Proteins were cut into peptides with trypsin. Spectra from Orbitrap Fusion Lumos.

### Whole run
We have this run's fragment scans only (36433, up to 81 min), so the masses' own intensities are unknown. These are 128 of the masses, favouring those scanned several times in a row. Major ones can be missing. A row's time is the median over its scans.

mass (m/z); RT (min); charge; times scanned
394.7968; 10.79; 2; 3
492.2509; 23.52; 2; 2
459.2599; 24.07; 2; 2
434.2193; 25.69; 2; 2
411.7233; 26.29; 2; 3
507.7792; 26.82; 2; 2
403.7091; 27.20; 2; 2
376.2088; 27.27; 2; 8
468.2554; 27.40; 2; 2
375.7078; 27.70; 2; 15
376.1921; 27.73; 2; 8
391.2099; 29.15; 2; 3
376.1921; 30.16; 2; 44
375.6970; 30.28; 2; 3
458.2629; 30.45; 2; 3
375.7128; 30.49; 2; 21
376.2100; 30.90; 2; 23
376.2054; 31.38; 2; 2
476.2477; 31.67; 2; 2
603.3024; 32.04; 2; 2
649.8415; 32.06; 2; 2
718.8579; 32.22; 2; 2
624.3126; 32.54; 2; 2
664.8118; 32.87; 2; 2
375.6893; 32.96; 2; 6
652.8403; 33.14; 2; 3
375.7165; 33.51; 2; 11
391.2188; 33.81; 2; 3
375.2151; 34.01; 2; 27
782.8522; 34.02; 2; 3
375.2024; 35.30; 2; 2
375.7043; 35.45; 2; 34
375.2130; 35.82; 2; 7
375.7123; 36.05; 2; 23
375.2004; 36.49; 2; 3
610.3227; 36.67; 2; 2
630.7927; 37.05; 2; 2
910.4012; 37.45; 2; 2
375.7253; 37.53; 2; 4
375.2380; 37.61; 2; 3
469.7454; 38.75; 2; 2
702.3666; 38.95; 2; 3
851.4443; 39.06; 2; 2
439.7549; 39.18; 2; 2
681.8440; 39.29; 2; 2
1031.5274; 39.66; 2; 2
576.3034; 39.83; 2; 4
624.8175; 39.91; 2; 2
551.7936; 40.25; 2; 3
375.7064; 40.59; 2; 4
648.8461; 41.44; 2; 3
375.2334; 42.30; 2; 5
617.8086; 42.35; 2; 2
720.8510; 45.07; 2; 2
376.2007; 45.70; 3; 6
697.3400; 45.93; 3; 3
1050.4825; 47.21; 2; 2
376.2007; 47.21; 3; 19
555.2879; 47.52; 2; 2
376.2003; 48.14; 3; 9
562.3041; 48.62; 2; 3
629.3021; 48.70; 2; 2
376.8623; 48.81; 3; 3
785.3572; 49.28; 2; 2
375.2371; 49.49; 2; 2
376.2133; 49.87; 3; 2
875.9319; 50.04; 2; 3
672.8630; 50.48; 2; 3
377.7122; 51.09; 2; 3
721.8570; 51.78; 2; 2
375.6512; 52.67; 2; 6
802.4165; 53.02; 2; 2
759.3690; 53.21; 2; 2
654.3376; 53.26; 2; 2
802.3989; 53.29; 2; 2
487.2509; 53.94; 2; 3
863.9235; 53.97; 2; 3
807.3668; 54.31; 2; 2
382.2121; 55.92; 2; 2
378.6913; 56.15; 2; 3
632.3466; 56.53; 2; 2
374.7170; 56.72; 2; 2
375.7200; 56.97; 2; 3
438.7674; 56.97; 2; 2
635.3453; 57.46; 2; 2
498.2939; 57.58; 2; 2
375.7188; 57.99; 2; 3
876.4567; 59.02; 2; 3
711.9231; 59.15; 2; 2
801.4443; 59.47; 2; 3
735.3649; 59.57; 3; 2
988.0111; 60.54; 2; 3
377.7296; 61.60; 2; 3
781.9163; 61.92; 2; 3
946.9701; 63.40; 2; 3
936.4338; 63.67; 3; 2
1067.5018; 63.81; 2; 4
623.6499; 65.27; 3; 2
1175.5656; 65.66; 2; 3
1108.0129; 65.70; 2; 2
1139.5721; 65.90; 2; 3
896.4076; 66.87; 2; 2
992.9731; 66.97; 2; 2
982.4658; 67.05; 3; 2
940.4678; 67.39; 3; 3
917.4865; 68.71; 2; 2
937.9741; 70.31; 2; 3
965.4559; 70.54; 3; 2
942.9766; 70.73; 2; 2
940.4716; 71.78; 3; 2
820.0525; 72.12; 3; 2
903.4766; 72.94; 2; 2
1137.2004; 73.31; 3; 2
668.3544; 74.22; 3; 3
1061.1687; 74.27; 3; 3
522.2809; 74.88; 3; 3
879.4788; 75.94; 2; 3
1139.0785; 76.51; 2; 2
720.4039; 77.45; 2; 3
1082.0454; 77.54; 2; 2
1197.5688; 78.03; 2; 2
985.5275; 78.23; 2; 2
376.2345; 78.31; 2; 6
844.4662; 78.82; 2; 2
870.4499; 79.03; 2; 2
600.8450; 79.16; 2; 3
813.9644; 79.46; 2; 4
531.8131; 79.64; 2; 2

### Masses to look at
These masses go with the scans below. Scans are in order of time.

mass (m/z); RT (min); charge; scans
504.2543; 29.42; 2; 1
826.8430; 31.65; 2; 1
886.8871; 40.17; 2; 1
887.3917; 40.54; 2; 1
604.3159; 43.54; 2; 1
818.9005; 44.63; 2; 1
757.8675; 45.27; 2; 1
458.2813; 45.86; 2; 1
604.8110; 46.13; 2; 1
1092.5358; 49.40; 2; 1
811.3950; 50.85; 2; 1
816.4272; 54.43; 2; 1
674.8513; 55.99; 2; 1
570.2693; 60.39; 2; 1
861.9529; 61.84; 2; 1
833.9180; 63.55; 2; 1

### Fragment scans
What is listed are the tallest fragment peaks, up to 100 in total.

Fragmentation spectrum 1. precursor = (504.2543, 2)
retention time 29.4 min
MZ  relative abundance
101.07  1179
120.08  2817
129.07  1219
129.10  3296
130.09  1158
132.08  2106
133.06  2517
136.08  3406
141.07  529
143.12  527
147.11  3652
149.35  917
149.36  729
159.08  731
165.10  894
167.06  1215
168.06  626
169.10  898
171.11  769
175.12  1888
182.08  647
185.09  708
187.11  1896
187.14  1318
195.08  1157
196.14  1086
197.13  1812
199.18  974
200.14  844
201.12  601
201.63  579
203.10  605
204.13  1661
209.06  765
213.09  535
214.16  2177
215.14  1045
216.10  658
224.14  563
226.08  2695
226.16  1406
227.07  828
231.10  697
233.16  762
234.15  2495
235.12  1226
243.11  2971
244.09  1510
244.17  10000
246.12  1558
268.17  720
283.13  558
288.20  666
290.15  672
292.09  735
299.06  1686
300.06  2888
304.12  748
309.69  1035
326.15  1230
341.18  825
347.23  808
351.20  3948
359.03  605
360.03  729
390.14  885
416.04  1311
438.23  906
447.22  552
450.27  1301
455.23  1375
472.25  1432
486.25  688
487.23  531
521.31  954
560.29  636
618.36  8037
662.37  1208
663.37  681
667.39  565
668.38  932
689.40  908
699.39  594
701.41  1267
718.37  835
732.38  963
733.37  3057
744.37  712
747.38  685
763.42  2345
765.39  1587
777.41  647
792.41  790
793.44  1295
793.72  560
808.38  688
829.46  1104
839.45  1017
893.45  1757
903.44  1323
Fragment ions:
mz,ion
147.11,y1
204.13,y2
351.20,y3
450.27,y4
521.31,y5
618.36,y6
309.69,y6++
765.39,y7
893.45,y8
243.11,b2
390.14,b3
129.10,y1-H2O
130.09,y1-NH3
187.11,y2-NH3
829.46,y8-CH4SO
226.08,b2-NH3
326.15,b3-CH4SO
472.25,prec-CH4SO++
268.17,internal PAV
101.07,Imm-Q
120.08,Imm-F
Hits:
* NQM(+15.99)PAVFGK (firm)

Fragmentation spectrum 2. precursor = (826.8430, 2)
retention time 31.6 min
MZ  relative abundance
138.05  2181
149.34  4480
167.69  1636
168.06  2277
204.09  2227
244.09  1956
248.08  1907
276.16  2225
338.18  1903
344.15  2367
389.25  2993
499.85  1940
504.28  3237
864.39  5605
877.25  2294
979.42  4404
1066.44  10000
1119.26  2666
Fragment ions: none made
Hits: not identified

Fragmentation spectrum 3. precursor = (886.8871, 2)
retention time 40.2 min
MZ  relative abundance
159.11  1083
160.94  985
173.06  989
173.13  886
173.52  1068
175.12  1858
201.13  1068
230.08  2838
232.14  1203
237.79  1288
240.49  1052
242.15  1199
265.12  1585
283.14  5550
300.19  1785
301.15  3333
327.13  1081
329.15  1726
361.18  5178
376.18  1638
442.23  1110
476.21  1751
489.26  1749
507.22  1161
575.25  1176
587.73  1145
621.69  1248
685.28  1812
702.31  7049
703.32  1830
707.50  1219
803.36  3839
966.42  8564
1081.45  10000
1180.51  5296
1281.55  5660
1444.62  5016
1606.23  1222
Fragment ions:
mz,ion
175.12,y1
232.14,y2
361.18,y3
476.21,y4
702.31,y6
803.36,y7
966.42,y8
1081.45,y9
1180.51,y10
1281.55,y11
1444.62,y12
173.06,b2
230.08,b3
329.15,b4
685.28,y6-NH3
575.25,b6-H2O
301.15,a4
173.13,internal TV-CO
201.13,internal TV
265.12,internal YT
Hits:
* GDGVYTVDYTPEDEGR (firm)

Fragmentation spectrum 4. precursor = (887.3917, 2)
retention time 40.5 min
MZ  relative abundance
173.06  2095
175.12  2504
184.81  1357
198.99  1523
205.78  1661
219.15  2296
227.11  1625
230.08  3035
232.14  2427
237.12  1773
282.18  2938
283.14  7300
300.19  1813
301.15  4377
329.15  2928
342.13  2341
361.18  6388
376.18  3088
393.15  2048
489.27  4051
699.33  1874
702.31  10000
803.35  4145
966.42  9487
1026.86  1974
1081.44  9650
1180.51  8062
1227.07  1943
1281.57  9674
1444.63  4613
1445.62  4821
Fragment ions:
mz,ion
175.12,y1
232.14,y2
361.18,y3
702.31,y6
803.35,y7
966.42,y8
1081.44,y9
1180.51,y10
1281.57,y11
1444.63,y12
173.06,b2
230.08,b3
329.15,b4
342.13,internal PED
1445.62,y12 isotope
Hits:
* GDGVYTVDYTPEDEGR with an M+1 precursor (firm)

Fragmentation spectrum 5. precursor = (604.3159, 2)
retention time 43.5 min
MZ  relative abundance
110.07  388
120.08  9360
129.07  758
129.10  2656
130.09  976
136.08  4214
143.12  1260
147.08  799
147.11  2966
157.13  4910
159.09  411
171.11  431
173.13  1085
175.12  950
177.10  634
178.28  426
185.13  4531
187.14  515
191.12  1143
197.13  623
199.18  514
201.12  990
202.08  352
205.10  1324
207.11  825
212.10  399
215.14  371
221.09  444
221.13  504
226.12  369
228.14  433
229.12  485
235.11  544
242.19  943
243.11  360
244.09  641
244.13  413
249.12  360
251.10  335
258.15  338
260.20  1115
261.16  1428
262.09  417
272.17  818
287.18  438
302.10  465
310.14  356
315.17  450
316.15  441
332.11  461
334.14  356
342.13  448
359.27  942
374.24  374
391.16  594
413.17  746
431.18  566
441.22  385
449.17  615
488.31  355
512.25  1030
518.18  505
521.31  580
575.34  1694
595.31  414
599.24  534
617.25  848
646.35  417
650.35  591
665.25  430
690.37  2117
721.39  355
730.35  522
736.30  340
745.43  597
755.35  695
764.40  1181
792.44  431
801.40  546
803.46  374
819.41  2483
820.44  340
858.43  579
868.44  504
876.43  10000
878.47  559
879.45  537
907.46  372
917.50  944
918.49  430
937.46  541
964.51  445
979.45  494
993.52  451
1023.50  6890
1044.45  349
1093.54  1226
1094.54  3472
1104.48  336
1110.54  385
Fragment ions: none made
Hits: no peptide assigned

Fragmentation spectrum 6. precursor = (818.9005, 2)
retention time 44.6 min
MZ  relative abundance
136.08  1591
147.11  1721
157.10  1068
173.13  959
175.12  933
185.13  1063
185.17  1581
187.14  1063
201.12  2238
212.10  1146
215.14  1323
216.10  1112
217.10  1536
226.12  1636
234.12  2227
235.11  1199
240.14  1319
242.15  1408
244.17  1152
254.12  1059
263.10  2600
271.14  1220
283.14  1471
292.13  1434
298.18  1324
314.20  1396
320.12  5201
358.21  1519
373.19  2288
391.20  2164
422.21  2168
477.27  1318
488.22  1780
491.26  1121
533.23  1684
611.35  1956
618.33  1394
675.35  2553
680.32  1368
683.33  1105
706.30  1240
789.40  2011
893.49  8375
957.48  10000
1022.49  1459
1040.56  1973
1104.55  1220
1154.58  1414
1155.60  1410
Fragment ions:
mz,ion
147.11,y1
422.21,y3
618.33,y5
675.35,y6
789.40,y7
957.48,y9
1104.55,y10
263.10,b2
320.12,b3
533.23,b5
358.21,y3-CH4SO
611.35,y6-CH4SO
893.49,y9-CH4SO
1040.56,y10-CH4SO
235.11,a2
292.13,a3
271.14,internal GVN
283.14,internal PAN
Hits:
* FDGVNFPANGPVM(+15.99)QK (firm)

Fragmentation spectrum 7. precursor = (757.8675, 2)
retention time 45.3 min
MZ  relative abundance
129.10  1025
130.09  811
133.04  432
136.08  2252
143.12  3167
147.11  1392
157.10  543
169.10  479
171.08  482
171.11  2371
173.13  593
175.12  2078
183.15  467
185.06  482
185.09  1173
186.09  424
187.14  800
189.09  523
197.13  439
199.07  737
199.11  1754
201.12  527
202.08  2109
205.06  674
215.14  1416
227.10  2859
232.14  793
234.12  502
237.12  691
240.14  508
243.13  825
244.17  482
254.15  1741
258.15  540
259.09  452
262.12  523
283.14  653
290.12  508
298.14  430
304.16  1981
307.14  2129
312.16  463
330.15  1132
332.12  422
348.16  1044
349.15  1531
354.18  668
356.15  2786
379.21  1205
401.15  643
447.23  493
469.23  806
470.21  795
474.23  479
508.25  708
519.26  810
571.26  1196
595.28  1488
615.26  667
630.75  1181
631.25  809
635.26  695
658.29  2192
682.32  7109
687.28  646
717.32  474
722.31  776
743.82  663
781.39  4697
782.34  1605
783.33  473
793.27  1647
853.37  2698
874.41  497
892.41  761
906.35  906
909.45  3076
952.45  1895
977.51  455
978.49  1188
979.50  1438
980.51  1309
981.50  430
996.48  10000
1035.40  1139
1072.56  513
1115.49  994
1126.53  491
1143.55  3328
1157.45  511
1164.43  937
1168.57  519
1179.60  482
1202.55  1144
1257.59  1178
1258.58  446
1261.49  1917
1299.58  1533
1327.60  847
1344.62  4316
Fragment ions: none made
Hits: no reliable match

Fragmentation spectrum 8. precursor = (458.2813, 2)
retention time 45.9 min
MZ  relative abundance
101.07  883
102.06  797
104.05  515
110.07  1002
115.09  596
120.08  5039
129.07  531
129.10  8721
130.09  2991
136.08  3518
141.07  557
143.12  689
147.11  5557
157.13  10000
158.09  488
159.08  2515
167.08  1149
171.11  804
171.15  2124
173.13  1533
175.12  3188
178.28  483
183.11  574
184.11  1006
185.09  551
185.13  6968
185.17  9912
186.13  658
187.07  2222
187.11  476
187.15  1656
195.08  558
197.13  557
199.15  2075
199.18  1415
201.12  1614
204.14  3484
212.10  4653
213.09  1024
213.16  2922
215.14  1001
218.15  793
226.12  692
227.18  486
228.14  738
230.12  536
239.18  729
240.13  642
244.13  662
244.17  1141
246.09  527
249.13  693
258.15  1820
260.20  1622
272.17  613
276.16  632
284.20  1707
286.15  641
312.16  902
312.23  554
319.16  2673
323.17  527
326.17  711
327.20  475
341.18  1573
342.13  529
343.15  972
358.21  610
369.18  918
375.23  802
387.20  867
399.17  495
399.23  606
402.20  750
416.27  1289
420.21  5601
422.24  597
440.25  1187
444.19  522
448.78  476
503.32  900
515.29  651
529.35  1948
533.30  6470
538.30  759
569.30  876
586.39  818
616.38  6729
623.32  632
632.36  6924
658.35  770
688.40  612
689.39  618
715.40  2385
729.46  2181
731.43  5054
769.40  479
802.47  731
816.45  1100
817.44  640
Fragment ions:
mz,ion
147.11,y1
204.14,y2
319.16,y3
420.21,y4
533.30,y5
632.36,y6
731.43,y7
802.47,y8
185.13,b2
284.20,b3
129.10,y1-H2O
130.09,y1-NH3
186.13,y2-H2O
187.11,y2-NH3
402.20,y4-H2O
515.29,y5-H2O
258.15,y5-H2O++
157.13,a2
312.23,internal VVI
Hits:
* LAVVITDGK (firm)

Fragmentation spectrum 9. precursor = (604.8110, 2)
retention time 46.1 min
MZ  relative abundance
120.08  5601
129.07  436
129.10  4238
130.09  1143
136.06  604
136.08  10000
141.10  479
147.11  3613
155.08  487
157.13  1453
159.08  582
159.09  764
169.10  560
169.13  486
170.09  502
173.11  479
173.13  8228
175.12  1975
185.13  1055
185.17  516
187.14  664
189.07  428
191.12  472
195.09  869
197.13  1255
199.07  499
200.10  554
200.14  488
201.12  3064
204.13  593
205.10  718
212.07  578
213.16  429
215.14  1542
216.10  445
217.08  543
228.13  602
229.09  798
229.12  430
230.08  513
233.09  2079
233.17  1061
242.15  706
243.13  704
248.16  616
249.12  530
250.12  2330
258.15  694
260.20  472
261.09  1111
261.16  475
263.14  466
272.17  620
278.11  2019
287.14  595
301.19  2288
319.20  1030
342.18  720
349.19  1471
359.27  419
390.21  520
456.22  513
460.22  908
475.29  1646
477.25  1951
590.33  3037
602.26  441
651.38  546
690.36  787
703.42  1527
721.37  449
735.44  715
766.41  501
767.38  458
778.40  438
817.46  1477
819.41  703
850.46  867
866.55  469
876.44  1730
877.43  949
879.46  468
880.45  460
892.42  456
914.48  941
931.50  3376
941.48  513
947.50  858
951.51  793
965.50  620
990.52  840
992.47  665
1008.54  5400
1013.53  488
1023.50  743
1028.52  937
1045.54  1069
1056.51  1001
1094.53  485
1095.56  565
Fragment ions:
mz,ion
147.11,y1
250.12,y2
349.19,y3
477.25,y4
590.33,y5
703.42,y6
817.46,y7
931.50,y8
1045.54,y9
278.11,b2
129.10,y1-H2O
130.09,y1-NH3
233.09,y2-NH3
460.22,y4-NH3
914.48,y8-NH3
1028.52,y9-NH3
261.09,b2-NH3
602.26,b5-NH3
941.48,b8-H2O
342.18,internal NNL
456.22,internal NNNL
136.08,Imm-Y
Hits:
* YNNNLLQVCK (firm)

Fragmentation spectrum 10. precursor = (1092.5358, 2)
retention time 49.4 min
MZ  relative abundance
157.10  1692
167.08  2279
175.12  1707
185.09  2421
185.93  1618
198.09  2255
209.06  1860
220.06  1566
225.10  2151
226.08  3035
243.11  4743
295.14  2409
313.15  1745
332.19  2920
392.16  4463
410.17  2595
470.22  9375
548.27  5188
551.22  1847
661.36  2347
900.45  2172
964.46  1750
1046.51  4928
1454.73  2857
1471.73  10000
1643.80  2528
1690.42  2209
Fragment ions:
mz,ion
332.19,y3
548.27,y5
661.36,y6
1046.51,y9
1471.73,y13
1643.80,y15
243.11,b2
900.45,y8-NH3
225.10,b2-H2O
226.08,b2-NH3
410.17,b4-NH3
157.10,internal PS-CO
167.08,internal PS-H2O
185.09,internal PS
295.14,internal PNT-H2O
313.15,internal PNT
470.22,internal PSLGD
Hits:
* QNPSLGDPNTIEQQLSENAK with an M+1 precursor (good)

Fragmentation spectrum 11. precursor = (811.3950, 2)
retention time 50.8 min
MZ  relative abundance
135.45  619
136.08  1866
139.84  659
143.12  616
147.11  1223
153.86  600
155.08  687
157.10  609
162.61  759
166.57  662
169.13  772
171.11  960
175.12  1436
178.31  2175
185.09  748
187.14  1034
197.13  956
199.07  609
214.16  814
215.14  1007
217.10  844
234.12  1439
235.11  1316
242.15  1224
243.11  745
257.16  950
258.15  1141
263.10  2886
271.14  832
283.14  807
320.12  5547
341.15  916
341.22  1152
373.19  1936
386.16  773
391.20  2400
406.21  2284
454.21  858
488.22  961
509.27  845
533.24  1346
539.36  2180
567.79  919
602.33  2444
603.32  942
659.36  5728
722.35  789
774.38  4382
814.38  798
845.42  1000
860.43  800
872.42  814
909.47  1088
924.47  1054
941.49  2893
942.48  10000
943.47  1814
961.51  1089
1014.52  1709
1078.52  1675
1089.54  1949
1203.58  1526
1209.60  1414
Relative to scan 6, this peptide measures about 15.01 Da lighter. Shared peaks include that scan's b2, b3, b5 and y1. Shifted by that mass: that scan's y7 to 774.38, y9 to 942.48, y10 to 1089.54.
Fragment ions:
mz,ion
147.11,y1
406.21,y3
602.33,y5
659.36,y6
774.38,y7
845.42,y8
942.48,y9
1089.54,y10
1203.58,y11
263.10,b2
320.12,b3
533.24,b5
257.16,y2-H2O
258.15,y2-NH3
235.11,a2
155.08,internal GP
157.10,internal GV
169.13,internal PV-CO
197.13,internal PV
271.14,internal GVN
341.15,internal PAN(+0.98)G
Hits:
* FDGVNFPAN(+0.98)GPVMQK (firm)

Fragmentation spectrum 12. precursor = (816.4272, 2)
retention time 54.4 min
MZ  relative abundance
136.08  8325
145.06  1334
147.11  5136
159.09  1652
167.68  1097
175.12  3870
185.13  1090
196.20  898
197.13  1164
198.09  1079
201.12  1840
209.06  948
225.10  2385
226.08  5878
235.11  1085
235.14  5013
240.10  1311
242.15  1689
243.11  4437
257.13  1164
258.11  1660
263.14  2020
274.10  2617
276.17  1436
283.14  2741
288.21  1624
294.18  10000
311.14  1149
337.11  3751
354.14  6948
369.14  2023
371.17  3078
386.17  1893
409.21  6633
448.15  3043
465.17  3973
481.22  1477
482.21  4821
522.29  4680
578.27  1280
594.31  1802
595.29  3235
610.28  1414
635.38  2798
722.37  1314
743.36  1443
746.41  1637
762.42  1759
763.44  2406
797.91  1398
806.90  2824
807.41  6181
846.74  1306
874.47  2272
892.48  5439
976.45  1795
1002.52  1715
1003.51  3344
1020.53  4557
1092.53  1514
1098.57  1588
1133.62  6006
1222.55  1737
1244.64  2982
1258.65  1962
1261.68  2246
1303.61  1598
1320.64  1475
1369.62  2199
Fragment ions:
mz,ion
147.11,y1
294.18,y2
409.21,y3
522.29,y4
635.38,y5
763.44,y6
892.48,y7
1020.53,y8
1133.62,y9
1261.68,y10
243.11,b2
371.17,b3
276.17,y2-H2O
746.41,y6-NH3
874.47,y7-H2O
1002.52,y8-H2O
1003.51,y8-NH3
1244.64,y10-NH3
225.10,b2-H2O
226.08,b2-NH3
354.14,b3-NH3
481.22,b4-H2O
595.29,b5-NH3
807.41,prec-H2O++
240.10,internal QE-H2O
242.15,internal QL
257.13,internal QQ
258.11,internal QE
386.17,internal QEQ
Hits:
* QNQQLQEQLLDFK (firm)

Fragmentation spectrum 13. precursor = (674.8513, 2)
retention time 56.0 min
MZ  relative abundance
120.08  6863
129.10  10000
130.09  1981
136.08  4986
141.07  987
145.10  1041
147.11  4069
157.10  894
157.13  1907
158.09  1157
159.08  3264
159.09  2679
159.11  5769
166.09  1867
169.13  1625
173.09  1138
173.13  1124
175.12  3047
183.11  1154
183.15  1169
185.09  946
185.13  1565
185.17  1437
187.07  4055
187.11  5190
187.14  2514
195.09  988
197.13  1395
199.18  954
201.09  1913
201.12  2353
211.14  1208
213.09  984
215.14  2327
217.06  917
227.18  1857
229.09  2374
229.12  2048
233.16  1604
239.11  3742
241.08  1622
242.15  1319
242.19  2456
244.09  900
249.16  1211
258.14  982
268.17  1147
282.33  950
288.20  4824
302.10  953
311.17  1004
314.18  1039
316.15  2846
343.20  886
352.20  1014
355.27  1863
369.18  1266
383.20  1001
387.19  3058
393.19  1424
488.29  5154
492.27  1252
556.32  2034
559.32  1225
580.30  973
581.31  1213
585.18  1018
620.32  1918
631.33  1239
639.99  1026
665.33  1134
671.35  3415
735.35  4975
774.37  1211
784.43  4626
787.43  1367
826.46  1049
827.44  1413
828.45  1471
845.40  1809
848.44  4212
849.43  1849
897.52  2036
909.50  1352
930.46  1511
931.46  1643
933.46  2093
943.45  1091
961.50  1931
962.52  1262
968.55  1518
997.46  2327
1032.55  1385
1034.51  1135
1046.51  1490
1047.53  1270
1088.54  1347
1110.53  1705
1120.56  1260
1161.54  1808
Fragment ions:
mz,ion
175.12,y1
393.19,y3
492.27,y4
620.32,y5
735.35,y6
848.44,y7
961.50,y8
1032.55,y9
187.11,b2
316.15,b3
387.19,b4
158.09,y1-NH3
369.18,b4-H2O
159.11,a2
Hits:
* SVEALLDQVMSR with an M+1 precursor (firm)

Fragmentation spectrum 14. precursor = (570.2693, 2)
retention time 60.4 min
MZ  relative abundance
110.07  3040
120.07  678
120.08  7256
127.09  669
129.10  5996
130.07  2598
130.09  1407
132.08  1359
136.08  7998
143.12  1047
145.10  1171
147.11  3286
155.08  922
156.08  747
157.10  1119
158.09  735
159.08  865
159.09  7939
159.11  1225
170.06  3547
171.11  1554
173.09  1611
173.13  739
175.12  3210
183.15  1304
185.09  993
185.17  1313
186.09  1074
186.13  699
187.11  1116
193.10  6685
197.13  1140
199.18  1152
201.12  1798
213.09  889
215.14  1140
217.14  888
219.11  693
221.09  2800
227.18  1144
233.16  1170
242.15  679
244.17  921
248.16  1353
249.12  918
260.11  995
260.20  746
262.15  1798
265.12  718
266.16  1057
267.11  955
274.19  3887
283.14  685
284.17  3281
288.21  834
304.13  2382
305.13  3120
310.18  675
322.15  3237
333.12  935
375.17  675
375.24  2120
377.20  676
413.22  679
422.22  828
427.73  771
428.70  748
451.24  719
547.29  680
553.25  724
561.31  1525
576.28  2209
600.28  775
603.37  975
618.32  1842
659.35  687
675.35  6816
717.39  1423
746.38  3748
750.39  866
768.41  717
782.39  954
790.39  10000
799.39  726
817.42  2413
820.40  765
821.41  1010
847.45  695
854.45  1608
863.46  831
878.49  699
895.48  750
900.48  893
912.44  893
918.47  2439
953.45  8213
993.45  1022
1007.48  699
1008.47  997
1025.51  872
Fragment ions:
mz,ion
175.12,y1
262.15,y2
375.24,y3
561.31,y4
675.35,y5
790.39,y6
953.45,y7
158.09,y1-NH3
322.15,a2
136.08,Imm-Y
159.09,Imm-W
Hits:
* WYDNWLSR (firm)

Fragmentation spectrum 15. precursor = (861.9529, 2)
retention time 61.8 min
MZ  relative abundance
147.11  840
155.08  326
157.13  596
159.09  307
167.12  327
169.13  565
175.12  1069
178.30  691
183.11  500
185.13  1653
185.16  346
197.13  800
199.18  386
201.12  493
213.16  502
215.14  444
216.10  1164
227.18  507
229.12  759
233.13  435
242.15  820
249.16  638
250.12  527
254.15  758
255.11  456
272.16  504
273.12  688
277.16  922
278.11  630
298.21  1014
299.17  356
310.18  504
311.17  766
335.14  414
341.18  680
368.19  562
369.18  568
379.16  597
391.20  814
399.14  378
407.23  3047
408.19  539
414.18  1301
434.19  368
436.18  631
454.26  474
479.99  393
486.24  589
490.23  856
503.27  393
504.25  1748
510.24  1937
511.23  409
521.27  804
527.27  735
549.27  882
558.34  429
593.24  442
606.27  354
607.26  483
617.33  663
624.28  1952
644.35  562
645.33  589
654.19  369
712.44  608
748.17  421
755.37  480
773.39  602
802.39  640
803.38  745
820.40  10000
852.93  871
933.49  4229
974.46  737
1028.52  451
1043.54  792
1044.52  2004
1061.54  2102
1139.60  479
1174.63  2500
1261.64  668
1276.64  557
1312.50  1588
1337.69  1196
Fragment ions:
mz,ion
147.11,y1
310.18,y2
407.23,y3
510.24,y4
624.28,y5
820.40,y7
933.49,y8
1061.54,y9
1174.63,y10
1337.69,y11
272.16,b3
549.27,b5
607.26,y5-NH3
803.38,y7-NH3
1044.52,y9-NH3
254.15,b3-H2O
368.19,b4-H2O
369.18,b4-NH3
644.35,b6-H2O
645.33,b6-NH3
773.39,b7-NH3
521.27,a5
852.93,prec-H2O++
169.13,internal PV-CO
197.13,internal PV
216.10,internal TN
242.15,internal LQ
249.16,internal YL-CO
250.12,internal NY-CO
255.11,internal GTN-H2O
273.12,internal GTN
277.16,internal YL
278.11,internal NY
311.17,internal PVN
379.16,internal TNY
414.18,internal PVNC
436.18,internal GTNY
511.23,internal PVNCP
Hits:
* LGTNYLQLPVNCPYK (firm)

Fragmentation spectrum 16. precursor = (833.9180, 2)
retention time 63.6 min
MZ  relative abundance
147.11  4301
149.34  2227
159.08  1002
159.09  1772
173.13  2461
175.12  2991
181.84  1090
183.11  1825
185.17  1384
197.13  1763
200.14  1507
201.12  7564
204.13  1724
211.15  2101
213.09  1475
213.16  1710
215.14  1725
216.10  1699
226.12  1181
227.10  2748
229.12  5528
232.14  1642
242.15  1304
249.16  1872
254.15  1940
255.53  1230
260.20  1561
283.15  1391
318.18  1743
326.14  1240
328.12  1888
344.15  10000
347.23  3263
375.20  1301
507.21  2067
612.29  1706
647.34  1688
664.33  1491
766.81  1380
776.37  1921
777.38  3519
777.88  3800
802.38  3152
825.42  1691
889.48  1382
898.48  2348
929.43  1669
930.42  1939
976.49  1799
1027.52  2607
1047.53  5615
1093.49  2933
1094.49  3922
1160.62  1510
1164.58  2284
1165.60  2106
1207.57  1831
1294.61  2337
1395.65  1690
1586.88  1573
Fragment ions:
mz,ion
147.11,y1
204.13,y2
318.18,y3
647.34,y6
776.37,y7
976.49,y9
1047.53,y10
1160.62,y11
229.12,b2
344.15,b3
507.21,b4
326.14,b3-H2O
201.12,a2
Hits:
* DLDYLASLETLDNGK (firm)

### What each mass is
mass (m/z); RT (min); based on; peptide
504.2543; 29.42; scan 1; NQM(+15.99)PAVFGK
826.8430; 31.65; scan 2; unknown
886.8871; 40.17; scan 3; GDGVYTVDYTPEDEGR
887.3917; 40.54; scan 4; GDGVYTVDYTPEDEGR with an M+1 precursor
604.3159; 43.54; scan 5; unknown
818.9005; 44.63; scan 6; FDGVNFPANGPVM(+15.99)QK
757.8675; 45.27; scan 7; unknown
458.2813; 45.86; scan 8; LAVVITDGK
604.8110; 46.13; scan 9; YNNNLLQVCK
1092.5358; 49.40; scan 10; QNPSLGDPNTIEQQLSENAK with an M+1 precursor
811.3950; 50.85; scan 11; FDGVNFPAN(+0.98)GPVMQK
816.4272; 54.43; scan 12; QNQQLQEQLLDFK
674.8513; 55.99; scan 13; SVEALLDQVMSR with an M+1 precursor
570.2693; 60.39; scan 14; WYDNWLSR
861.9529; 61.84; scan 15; LGTNYLQLPVNCPYK
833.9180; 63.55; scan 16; DLDYLASLETLDNGK